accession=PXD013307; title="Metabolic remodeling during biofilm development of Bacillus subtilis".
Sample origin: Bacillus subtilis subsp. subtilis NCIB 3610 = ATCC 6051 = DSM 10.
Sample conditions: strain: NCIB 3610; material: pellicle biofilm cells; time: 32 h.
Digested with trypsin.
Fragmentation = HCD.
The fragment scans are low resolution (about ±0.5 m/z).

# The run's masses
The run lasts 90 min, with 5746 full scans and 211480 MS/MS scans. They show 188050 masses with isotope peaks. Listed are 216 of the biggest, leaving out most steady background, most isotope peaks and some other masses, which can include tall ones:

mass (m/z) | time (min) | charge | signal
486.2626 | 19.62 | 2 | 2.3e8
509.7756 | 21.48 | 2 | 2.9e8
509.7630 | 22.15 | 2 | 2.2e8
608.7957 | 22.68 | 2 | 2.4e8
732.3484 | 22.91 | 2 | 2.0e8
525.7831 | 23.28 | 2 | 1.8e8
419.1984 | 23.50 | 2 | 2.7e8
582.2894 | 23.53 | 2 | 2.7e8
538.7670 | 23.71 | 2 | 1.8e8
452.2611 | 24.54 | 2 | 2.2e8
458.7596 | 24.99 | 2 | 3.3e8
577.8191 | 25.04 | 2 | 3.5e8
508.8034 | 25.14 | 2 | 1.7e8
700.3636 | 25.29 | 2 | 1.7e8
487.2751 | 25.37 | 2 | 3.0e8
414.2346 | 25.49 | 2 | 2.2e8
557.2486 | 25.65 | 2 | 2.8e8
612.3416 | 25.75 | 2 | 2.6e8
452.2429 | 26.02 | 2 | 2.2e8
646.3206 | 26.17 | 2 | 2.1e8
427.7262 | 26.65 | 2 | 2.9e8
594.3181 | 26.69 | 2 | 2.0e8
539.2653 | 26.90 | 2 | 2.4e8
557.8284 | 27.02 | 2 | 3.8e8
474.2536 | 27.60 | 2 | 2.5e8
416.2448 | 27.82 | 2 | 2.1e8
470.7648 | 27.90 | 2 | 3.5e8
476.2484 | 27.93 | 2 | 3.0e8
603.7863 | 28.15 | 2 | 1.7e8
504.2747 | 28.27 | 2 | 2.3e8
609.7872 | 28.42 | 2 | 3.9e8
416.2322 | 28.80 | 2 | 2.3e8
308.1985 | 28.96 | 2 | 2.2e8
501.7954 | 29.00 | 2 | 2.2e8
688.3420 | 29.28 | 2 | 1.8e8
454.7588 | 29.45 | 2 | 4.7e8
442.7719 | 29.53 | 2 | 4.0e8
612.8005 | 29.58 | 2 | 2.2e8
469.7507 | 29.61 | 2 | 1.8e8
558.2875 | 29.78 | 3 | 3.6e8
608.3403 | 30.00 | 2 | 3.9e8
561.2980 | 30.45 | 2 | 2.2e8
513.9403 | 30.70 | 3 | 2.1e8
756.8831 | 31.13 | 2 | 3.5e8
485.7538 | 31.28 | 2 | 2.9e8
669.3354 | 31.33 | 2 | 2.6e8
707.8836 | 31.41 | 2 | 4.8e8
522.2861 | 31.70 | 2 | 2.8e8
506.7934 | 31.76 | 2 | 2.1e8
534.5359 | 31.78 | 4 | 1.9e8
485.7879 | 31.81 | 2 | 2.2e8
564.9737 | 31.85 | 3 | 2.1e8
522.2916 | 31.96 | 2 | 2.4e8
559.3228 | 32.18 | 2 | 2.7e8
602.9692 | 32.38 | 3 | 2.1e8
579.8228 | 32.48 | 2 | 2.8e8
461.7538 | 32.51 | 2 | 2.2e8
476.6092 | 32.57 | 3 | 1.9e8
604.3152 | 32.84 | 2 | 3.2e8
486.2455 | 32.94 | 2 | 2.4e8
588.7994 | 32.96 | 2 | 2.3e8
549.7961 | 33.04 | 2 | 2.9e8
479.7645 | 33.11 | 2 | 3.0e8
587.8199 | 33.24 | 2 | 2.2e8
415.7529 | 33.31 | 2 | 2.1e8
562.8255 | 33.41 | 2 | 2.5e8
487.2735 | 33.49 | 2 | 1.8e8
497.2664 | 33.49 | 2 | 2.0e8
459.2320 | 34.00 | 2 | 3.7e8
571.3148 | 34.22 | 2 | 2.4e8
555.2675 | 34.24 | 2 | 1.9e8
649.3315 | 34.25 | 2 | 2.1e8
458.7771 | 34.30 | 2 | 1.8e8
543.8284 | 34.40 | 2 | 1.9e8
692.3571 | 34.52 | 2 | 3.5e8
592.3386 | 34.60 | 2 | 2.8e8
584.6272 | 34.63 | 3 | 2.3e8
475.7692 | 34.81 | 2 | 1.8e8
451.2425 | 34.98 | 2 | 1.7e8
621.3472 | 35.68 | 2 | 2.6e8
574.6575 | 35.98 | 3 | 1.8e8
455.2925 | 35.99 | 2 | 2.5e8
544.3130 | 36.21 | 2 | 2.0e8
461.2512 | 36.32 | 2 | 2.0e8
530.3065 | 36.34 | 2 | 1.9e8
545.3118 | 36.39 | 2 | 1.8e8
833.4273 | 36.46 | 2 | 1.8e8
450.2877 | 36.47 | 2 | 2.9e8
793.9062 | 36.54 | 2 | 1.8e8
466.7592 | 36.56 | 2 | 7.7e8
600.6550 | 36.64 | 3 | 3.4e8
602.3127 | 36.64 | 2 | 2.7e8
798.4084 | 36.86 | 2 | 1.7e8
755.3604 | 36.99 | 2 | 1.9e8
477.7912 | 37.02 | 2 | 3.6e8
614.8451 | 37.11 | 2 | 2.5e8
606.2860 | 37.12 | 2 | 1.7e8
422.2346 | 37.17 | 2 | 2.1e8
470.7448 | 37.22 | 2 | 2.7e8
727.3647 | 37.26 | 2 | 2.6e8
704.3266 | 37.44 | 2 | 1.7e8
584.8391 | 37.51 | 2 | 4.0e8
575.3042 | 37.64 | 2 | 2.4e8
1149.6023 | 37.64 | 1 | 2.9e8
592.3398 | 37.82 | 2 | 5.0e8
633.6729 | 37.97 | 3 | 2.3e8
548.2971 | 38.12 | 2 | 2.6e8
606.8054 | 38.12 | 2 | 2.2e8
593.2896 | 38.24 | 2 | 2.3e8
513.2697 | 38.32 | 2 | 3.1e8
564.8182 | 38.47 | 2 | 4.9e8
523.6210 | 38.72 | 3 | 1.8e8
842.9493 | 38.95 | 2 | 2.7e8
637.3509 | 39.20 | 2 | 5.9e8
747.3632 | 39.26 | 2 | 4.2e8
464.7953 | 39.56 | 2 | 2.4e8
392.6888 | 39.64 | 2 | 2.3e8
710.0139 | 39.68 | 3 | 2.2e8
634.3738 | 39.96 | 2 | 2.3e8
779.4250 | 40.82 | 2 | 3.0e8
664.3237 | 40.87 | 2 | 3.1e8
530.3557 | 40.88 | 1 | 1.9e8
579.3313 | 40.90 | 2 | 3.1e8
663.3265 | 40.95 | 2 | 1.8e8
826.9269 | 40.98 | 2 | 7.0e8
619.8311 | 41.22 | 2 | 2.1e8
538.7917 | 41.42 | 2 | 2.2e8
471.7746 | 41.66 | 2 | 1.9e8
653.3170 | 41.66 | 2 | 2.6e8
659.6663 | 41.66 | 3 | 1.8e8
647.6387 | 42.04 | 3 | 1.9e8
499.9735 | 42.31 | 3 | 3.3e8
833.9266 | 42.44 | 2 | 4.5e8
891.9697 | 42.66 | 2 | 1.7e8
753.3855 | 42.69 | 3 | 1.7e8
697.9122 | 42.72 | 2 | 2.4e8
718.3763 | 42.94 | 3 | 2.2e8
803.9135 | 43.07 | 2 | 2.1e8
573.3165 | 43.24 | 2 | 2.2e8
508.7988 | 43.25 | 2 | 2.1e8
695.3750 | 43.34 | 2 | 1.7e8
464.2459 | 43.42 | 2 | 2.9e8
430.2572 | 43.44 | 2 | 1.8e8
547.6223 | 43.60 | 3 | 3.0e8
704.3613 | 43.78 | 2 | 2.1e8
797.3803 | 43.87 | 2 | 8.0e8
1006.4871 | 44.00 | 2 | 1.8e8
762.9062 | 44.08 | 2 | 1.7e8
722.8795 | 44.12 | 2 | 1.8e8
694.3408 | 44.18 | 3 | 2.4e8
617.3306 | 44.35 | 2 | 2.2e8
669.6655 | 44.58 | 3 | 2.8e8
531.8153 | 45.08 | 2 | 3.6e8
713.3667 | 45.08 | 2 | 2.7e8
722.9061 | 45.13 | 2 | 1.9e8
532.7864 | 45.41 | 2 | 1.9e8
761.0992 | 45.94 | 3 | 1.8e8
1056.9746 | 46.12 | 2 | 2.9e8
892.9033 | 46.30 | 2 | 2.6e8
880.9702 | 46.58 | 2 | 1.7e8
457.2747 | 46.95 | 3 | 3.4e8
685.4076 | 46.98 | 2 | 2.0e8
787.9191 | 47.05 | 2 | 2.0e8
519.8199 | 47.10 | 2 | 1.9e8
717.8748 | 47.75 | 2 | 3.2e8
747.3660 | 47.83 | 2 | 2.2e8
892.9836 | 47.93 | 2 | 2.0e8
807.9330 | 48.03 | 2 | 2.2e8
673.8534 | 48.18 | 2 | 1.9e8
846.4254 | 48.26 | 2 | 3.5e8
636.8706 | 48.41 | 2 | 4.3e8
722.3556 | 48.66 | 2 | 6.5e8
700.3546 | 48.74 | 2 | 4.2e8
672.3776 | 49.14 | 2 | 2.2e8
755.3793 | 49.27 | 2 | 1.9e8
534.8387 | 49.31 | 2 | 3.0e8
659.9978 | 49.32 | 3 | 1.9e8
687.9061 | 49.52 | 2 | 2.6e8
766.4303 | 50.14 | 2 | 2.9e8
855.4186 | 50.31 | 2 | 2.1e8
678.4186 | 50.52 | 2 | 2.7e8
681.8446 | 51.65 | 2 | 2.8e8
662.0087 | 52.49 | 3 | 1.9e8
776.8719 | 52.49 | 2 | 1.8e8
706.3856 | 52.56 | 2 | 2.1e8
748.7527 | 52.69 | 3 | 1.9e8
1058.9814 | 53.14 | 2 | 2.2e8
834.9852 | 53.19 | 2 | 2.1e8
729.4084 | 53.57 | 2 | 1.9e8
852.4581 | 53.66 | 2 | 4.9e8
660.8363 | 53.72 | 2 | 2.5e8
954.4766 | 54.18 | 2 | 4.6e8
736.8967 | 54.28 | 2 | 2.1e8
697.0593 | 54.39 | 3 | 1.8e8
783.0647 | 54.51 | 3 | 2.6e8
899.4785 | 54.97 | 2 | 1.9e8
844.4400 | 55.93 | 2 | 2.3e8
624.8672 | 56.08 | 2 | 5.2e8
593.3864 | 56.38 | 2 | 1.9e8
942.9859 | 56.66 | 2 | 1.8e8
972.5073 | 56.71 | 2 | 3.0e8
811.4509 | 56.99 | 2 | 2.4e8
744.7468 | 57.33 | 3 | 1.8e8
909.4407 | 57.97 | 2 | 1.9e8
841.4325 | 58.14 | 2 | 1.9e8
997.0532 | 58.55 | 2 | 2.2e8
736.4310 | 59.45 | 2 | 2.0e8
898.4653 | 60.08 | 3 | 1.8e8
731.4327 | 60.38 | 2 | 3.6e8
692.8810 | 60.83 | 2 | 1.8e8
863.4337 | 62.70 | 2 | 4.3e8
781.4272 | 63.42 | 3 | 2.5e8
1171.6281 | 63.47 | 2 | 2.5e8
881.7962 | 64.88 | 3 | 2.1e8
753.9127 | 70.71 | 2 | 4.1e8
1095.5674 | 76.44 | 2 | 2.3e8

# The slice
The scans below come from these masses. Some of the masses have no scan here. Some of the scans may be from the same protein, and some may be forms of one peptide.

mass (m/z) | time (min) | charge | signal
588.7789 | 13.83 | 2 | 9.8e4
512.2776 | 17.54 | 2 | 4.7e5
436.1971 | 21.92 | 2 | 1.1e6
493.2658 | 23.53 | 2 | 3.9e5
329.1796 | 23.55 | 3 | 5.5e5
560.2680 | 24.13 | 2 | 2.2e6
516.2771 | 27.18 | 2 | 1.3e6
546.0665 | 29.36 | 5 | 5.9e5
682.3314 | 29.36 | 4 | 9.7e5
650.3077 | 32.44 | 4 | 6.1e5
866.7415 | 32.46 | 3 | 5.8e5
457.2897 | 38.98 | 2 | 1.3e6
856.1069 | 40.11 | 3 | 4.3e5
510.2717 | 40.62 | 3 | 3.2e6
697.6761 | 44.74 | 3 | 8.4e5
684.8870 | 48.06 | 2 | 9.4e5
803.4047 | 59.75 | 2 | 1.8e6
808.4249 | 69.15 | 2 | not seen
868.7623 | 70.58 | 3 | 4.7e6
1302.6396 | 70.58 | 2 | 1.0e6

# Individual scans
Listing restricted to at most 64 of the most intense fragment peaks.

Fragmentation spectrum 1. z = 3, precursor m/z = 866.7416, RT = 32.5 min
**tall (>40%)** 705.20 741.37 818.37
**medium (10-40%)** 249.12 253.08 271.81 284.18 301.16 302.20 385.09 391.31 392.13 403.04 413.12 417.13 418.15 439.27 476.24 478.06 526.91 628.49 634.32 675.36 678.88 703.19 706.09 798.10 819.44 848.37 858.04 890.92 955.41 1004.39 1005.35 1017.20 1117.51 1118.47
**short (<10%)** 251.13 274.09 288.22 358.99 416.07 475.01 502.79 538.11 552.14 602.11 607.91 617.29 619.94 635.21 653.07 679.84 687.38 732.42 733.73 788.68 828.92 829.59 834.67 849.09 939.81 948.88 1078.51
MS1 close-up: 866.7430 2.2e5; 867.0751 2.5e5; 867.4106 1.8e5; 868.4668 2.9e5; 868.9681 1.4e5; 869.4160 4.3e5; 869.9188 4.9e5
Interpreted peaks:
y4	476.24
y5^2	274.09
y6	634.32
y7	705.20
y8	818.37
y9	955.41
y12^2	628.49
y14^2	741.37
y15^2	798.10
y18^2	948.88
b4	403.04
b6	703.19
b9	1004.39
b9^2	502.79
b10	1117.51
b11^2	607.91
y6-17	617.29
y7-18	687.38
b4-18	385.09
y2 or b3	288.22
b16^2 or y17^2	890.92
y19^2 or b19-18^2	1017.20
y6+i	635.21
y7+i	706.09
y8+i	819.44
b9+i	1005.35
Peptide call: ISSDYHDADLPEGENHIASATSIR (99%)

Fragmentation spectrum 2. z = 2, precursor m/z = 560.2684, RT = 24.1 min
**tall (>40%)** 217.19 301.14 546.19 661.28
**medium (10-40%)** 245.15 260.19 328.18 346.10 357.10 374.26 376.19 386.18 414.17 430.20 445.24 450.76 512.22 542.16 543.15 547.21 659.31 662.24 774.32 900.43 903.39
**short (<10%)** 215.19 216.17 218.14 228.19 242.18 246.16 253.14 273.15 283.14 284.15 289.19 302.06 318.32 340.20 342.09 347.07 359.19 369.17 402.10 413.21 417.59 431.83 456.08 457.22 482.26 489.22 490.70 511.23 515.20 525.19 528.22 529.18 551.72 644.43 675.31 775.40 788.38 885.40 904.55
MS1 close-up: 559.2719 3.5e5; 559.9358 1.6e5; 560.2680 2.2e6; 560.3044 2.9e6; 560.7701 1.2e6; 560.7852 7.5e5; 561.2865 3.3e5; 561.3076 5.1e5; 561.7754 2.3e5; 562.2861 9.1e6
Interpreted peaks:
y2	289.19
y3	376.19
y4	489.22
y5	546.19
y6	661.28
y7	774.32
y8	903.39
b2	217.19
b3	346.10
y3-17	359.19
y5-18	528.22
y5-17	529.18
y8-18	885.40
b3-18	328.18
y5+i	547.21
y6+i	662.24
y7+i	775.40
y8+i	904.55
Peptide call: TDEIDGISNR (99%)

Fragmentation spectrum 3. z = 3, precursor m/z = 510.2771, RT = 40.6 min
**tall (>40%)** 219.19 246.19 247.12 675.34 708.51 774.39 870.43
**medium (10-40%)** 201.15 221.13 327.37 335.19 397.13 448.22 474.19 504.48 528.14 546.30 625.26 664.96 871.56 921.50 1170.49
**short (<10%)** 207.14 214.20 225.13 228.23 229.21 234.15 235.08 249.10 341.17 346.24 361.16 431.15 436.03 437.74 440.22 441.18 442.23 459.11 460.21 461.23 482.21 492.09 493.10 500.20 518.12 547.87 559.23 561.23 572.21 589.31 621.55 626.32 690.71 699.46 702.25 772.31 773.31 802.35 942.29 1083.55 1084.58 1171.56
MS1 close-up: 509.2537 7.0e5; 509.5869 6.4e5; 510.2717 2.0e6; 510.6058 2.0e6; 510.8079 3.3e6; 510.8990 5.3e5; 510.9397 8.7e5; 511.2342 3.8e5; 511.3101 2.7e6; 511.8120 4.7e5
Interpreted peaks:
y2	246.19
y3	361.16
y4	474.19
y5	589.31
y6	702.25
y8	870.43
y8^2	436.03
y10^2	547.87
y11^2	621.55
y12^2	664.96
y13^2	708.51
b2	201.15
b10^2	528.14
y2-18	228.23
y5-17	572.21
y8+i	871.56
Peptide call: LSSFSHPALDLDVK (90%)

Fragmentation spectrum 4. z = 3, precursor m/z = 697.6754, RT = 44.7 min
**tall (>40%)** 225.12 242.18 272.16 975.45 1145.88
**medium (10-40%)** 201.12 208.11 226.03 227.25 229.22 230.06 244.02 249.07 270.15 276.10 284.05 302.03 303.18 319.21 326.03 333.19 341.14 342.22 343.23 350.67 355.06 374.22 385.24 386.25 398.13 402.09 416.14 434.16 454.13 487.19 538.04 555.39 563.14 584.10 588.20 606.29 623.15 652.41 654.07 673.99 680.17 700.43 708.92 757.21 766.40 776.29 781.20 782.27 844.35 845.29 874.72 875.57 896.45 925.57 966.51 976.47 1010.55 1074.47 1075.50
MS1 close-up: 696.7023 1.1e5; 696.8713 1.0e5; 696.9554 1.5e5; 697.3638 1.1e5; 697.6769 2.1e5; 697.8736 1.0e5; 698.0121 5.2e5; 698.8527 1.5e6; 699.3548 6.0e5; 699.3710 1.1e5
Interpreted peaks:
y3	416.14
y4	563.14
y5	700.43
y5^2	350.67
y7	844.35
y8	975.45
y9	1074.47
y9^2	538.04
y11^2	623.15
y13^2	708.92
y14^2	766.40
y16^2	874.72
y17^2	925.57
b2	242.18
b3	343.23
b7	776.29
y3-18	398.13
b2-17	225.12
y7+i	845.29
y8+i	976.47
y9+i	1075.50
Peptide call: LQTGC(cam)DTAVAVMSGHFLQR (99%)

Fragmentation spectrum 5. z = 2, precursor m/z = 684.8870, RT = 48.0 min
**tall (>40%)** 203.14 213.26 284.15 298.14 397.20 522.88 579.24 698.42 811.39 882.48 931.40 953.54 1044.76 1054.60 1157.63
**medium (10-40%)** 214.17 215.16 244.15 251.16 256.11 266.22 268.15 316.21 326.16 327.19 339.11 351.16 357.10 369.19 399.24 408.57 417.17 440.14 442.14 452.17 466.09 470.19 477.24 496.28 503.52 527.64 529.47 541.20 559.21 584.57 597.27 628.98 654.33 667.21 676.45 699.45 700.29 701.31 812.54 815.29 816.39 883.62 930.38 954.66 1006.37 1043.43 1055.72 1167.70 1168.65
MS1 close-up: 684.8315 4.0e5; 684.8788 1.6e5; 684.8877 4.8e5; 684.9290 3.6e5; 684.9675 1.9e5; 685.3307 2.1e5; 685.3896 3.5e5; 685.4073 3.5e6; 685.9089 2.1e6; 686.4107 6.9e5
Interpreted peaks: none made
Peptide call: unassigned

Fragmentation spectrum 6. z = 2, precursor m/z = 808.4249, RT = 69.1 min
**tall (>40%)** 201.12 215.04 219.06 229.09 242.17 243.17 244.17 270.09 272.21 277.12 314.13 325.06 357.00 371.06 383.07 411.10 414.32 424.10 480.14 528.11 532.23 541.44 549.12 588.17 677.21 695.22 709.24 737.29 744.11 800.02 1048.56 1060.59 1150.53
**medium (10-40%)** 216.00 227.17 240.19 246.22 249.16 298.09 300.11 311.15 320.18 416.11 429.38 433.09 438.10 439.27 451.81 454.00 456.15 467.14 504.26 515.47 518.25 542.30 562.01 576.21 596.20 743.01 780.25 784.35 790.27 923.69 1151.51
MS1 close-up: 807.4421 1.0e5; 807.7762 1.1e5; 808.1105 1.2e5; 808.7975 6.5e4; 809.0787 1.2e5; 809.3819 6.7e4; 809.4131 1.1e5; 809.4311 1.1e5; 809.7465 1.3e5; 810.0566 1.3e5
Interpreted peaks: none made
Peptide call: not identified

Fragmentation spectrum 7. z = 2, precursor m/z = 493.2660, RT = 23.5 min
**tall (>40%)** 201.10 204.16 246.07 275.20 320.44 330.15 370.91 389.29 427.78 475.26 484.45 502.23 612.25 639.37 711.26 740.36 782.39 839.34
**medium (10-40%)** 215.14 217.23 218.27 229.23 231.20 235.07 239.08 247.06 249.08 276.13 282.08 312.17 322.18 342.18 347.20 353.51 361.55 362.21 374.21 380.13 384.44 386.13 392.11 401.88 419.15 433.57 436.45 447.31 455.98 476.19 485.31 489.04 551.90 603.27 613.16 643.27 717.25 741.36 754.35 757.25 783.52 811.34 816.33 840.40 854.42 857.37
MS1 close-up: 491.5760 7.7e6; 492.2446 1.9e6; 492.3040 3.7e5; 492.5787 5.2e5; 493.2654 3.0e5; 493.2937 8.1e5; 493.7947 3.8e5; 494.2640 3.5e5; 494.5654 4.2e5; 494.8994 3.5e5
Interpreted peaks:
y3	389.29
y4	502.23
y5	639.37
y5^2	320.44
y6	740.36
y6^2	370.91
y7	854.42
y7^2	427.78
b2	246.07
b3	347.20
b7	811.34
precursor-18^2	484.45
y6+i	741.36
Peptide call: MNTHILTR (99%)

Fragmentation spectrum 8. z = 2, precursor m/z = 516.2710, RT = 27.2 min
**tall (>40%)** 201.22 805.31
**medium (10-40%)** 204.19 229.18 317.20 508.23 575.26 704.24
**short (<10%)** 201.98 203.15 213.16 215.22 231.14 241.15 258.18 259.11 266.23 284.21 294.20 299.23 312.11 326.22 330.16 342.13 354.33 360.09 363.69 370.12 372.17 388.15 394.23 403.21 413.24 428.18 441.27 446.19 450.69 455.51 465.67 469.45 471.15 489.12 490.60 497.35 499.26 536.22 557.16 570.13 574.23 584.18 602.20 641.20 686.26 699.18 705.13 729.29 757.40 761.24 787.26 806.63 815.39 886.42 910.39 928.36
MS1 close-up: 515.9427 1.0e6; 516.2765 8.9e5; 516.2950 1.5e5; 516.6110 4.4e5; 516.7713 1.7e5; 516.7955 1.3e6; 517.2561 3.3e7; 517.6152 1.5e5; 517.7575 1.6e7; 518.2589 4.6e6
Interpreted peaks: none made
Peptide call: unidentified

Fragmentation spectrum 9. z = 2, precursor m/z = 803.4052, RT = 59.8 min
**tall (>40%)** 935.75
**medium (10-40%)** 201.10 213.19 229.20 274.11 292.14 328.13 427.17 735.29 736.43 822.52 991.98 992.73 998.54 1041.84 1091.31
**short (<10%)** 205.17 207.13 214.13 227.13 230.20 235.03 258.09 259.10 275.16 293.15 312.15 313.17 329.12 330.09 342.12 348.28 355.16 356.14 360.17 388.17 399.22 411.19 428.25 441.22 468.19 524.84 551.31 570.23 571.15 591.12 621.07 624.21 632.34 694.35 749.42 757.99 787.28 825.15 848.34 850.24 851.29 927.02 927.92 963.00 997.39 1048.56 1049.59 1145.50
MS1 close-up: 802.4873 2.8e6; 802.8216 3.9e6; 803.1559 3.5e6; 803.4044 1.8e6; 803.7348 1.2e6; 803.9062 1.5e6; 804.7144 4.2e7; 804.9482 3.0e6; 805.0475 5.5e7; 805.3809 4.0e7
Interpreted peaks:
y3	388.17
y4	551.31
y6	735.29
y8	997.39
b2	205.17
b3	292.14
y2-17	258.09
b3-18	274.11
Peptide call: GFSLGFFDPSYLQK (90%)

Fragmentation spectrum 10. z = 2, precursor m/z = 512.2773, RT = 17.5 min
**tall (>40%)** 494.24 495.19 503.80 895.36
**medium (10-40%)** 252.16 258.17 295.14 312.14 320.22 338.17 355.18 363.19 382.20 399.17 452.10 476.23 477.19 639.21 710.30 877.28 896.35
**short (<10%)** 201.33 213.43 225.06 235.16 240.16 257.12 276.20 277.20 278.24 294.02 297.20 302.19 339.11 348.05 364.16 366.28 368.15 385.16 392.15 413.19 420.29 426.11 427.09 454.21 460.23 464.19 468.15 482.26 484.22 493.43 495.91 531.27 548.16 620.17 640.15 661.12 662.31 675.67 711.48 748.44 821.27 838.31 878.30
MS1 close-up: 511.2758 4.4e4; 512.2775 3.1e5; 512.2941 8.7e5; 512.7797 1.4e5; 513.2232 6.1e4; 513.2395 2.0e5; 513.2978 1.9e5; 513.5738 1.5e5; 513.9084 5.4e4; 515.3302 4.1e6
Interpreted peaks:
y2	276.20
y3	363.19
y4	476.23
y5	639.21
y5^2	320.22
y6	710.30
y7	838.31
y8	895.36
b4	385.16
b5	548.16
b6	661.12
b7	748.44
b8	877.28
y2-18	258.17
y7-17	821.27
b3-17	297.20
b4-17	368.15
b5-17	531.27
y3+i	364.16
y5+i	640.15
b6+i	662.31
y6+i	711.48
y8+i	896.35
Peptide call: KGQAYLSEK (99%)

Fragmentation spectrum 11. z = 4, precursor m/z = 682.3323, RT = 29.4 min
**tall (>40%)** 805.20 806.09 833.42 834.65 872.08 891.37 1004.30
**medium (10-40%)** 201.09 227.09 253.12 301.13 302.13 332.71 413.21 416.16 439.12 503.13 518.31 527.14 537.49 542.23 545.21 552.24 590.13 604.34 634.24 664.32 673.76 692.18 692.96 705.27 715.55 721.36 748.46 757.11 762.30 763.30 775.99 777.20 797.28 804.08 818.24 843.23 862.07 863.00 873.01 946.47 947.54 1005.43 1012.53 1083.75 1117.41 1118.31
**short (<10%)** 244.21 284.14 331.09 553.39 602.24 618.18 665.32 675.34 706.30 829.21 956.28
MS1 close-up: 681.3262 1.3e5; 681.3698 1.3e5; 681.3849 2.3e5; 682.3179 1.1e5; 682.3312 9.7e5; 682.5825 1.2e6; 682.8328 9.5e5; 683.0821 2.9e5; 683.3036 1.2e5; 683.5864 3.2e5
Relative to scan 1, the neutral mass is about 128.10 Da heavier. The peaks in common include scan 1's b9 and b10. Moved by the same mass, divided by the ion's charge: that scan's y4 to 604.34 (y5 here), y6 to 762.30 (y7 here), y7 to 833.42 (y8 here), y8 to 946.47 (y9 here), y14^2 to 805.20 (y15^2 here).
Interpreted peaks:
y3	416.16
y5	604.34
y6	675.34
y7	762.30
y8	833.42
y9	946.47
y10^2	542.23
y12^2	664.32
y15^2	805.20
y16^2	862.07
y19^2	1012.53
y24^3	872.08
b2	201.09
b7	818.24
b9	1004.30
b10	1117.41
b16^2	891.37
y4 or b9^2	503.13
y7+i	763.30
b9+i	1005.43
Peptide call: ISSDYHDADLPEGENHIASATSIRK (99%)

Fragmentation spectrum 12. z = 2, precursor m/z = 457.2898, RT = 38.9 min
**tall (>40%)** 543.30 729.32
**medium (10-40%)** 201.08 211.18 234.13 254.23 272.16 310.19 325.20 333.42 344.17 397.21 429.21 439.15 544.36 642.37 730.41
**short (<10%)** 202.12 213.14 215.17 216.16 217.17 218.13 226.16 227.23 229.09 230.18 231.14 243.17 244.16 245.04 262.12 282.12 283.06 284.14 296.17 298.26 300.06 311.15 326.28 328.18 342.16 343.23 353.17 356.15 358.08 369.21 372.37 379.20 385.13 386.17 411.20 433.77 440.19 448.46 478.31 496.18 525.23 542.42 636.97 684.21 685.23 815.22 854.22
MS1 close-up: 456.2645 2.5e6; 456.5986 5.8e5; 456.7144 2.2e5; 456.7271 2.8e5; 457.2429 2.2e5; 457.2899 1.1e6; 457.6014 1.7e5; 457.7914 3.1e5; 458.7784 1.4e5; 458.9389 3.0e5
Interpreted peaks:
y2	234.13
y5	543.30
y6	642.37
y7	729.32
b3	272.16
y2-17	217.17
y4-17	429.21
y5-18	525.23
b3-18	254.23
b4-18	353.17
a3	244.16
a4	343.23
y5+i	544.36
y7+i	730.41
Peptide call: ALSVPLVSK (99%)

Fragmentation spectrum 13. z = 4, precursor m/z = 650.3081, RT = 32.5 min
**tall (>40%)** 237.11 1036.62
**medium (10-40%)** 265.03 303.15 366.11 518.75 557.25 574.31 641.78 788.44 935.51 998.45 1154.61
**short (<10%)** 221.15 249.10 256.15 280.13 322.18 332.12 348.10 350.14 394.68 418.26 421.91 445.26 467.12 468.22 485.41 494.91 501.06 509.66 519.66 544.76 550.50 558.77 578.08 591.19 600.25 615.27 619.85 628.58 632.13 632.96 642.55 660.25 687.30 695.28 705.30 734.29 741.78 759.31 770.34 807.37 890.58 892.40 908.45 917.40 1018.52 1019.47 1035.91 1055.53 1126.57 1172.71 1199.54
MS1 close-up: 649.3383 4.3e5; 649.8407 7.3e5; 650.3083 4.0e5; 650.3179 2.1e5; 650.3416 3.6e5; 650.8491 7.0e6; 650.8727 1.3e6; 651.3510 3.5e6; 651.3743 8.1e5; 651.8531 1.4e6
Interpreted peaks:
y7	705.30
y11^2	600.25
y12^2	628.58
y22^2	1199.54
y7-18	687.30
Peptide call: ISSDYHDADLPEGENHIASATSIR (90%)

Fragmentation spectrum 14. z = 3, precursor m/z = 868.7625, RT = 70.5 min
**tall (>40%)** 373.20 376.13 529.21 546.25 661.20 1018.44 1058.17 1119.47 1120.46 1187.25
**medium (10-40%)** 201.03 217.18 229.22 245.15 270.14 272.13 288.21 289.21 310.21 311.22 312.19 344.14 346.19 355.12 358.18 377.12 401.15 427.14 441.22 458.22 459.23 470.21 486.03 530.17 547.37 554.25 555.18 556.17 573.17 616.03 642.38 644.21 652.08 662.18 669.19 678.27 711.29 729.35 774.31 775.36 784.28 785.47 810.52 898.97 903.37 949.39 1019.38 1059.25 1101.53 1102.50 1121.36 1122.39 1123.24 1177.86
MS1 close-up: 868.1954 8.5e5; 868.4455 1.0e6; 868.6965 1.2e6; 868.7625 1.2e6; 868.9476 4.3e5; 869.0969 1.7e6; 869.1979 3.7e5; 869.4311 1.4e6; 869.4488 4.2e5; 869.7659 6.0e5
Relative to scan 2, the neutral mass is about 1484.74 Da heavier. Shared peaks include that scan's y3, y5, y6, y7 and y8.
Interpreted peaks:
y3	376.13
y4^2	245.15
y5	546.25
y6	661.20
y7	774.31
y8	903.37
y9	1018.44
y10	1119.47
b3	288.21
b4	401.15
b5	529.21
b7	729.35
b20^2	1058.17
y2-17	272.13
y3-18	358.18
y6-17	644.21
b3-18	270.14
b7-18	711.29
b12-18^2	642.38
a4	373.20
b10 or y10-18	1101.53
y3+i	377.12
b5+i	530.17
y5+i	547.37
y6+i	662.18
y7+i	775.36
y9+i	1019.38
y10+i	1120.46
Peptide call: ATDLQSIQDEISALTDEIDGISNR (99%)

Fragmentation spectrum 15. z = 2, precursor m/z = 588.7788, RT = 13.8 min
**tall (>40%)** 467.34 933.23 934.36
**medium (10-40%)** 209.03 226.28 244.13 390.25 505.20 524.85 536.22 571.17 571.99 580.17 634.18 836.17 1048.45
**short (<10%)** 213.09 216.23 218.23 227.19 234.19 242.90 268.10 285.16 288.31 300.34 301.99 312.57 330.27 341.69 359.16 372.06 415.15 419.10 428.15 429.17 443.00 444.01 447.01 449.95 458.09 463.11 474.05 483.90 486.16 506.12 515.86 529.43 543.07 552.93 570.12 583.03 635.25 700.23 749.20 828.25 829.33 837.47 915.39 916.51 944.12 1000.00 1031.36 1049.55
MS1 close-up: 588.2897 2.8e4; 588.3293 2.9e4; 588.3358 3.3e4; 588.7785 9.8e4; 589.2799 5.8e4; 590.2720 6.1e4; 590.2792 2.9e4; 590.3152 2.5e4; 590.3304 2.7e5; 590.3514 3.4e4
Interpreted peaks: none made
Peptide call: no reliable match

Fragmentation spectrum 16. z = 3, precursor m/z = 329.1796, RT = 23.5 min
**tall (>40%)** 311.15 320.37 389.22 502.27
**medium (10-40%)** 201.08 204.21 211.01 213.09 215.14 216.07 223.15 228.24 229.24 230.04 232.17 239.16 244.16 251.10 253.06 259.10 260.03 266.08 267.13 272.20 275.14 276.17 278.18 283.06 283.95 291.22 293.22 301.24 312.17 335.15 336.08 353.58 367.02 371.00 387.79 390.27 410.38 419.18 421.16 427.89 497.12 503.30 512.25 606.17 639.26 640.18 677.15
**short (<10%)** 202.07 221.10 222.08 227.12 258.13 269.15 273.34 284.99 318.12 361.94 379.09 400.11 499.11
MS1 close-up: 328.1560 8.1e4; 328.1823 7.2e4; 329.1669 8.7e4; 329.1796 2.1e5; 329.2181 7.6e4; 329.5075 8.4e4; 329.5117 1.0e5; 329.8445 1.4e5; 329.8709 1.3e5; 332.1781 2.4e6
The same neutral mass as scan 7, in a different charge state and at about the same time. The peaks in common include scan 7's y3, y4, y5, y5^2 and y7^2.
Interpreted peaks:
y2	276.17
y3	389.22
y4	502.27
y5	639.26
y5^2	320.37
y7^2	427.89
y3+i	390.27
y4+i	503.30
y5+i	640.18
Peptide call: MNTHILTR (99%)

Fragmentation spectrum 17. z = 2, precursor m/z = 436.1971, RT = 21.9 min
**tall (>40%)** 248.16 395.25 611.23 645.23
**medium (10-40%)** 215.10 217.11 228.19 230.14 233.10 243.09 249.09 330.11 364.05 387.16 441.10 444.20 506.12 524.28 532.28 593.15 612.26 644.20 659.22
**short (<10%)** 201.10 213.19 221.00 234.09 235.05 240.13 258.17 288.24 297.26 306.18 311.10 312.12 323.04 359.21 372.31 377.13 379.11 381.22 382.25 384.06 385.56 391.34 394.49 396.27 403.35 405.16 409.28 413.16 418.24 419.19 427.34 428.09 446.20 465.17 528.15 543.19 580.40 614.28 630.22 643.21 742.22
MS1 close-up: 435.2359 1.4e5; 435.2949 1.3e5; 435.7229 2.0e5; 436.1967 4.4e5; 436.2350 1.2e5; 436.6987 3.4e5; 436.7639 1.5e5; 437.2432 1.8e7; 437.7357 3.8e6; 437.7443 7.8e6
Interpreted peaks:
y2	248.16
y3	395.25
y4	524.28
y5	611.23
y2-18	230.14
b2-18	243.09
b3-18	330.11
a2	233.10
y3+i	396.27
y5+i	612.26
Peptide call: EMSEFTK (95%)

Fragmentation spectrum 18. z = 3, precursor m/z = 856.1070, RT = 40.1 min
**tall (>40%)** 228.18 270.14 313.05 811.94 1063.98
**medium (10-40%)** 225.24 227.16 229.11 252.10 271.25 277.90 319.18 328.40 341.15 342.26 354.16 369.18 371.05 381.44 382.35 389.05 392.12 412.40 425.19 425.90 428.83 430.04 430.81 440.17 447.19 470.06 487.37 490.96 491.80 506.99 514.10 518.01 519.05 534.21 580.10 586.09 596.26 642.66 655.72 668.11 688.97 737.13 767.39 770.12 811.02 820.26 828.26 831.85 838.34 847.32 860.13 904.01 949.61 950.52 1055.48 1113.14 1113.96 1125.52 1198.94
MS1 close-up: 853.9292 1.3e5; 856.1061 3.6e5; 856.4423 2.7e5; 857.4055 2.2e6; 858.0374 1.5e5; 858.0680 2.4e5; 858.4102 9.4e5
Interpreted peaks:
y3	319.18
y4	447.19
y6^2	328.40
y10	1125.52
y12^2	688.97
y14^2	811.02
y16^2	949.61
y18^2	1063.98
y19^2	1113.14
b3	228.18
b4	341.15
b5	440.17
Peptide call: AVGLVVEYNPFHNGHLYHAQTAK via the M+1 peak (90%)

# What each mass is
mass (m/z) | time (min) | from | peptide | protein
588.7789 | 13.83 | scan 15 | no label | -
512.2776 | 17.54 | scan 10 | KGQAYLSEK | tmcAL
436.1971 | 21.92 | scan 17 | EMSEFTK | hag (or a close relative)
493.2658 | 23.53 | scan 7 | MNTHILTR | tmcAL
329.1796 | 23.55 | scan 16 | MNTHILTR | tmcAL
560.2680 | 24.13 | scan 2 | TDEIDGISNR | hag
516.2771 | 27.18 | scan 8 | no label | -
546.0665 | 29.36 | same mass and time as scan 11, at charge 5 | ISSDYHDADLPEGENHIASATSIRK | tmcAL
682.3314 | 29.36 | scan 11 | ISSDYHDADLPEGENHIASATSIRK | tmcAL
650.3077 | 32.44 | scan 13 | ISSDYHDADLPEGENHIASATSIR | tmcAL
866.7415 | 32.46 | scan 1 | ISSDYHDADLPEGENHIASATSIR | tmcAL
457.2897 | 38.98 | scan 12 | ALSVPLVSK | tmcAL
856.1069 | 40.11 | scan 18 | AVGLVVEYNPFHNGHLYHAQTAK via the M+1 peak | tmcAL
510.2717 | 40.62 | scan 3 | LSSFSHPALDLDVK | tmcAL
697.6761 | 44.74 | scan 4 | LQTGC(cam)DTAVAVMSGHFLQR | tmcAL
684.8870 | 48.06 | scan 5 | no label | -
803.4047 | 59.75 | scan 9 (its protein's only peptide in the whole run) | GFSLGFFDPSYLQK | mprF (rests on one peptide)
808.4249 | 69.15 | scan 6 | no label | -
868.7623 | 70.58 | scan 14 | ATDLQSIQDEISALTDEIDGISNR | hag
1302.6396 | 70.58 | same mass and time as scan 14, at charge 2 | ATDLQSIQDEISALTDEIDGISNR | hag

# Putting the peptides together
- Scans 1, 3, 4, 7, 10, 11, 12, 13, 16 and 18: 8 peptides of tRNA(Met) cytidine acetate ligase (tmcAL, O34513). These scans cover residues 3-44, 188-212, 310-317, 343-351 and 354-376 of its 415 residues.
- Scans 2, 14 and 17: 3 peptides of Flagellin (hag, P02968). These scans cover residues 106-129 and 271-277 of its 304 residues. 1 of the peptides could also come from a close relative.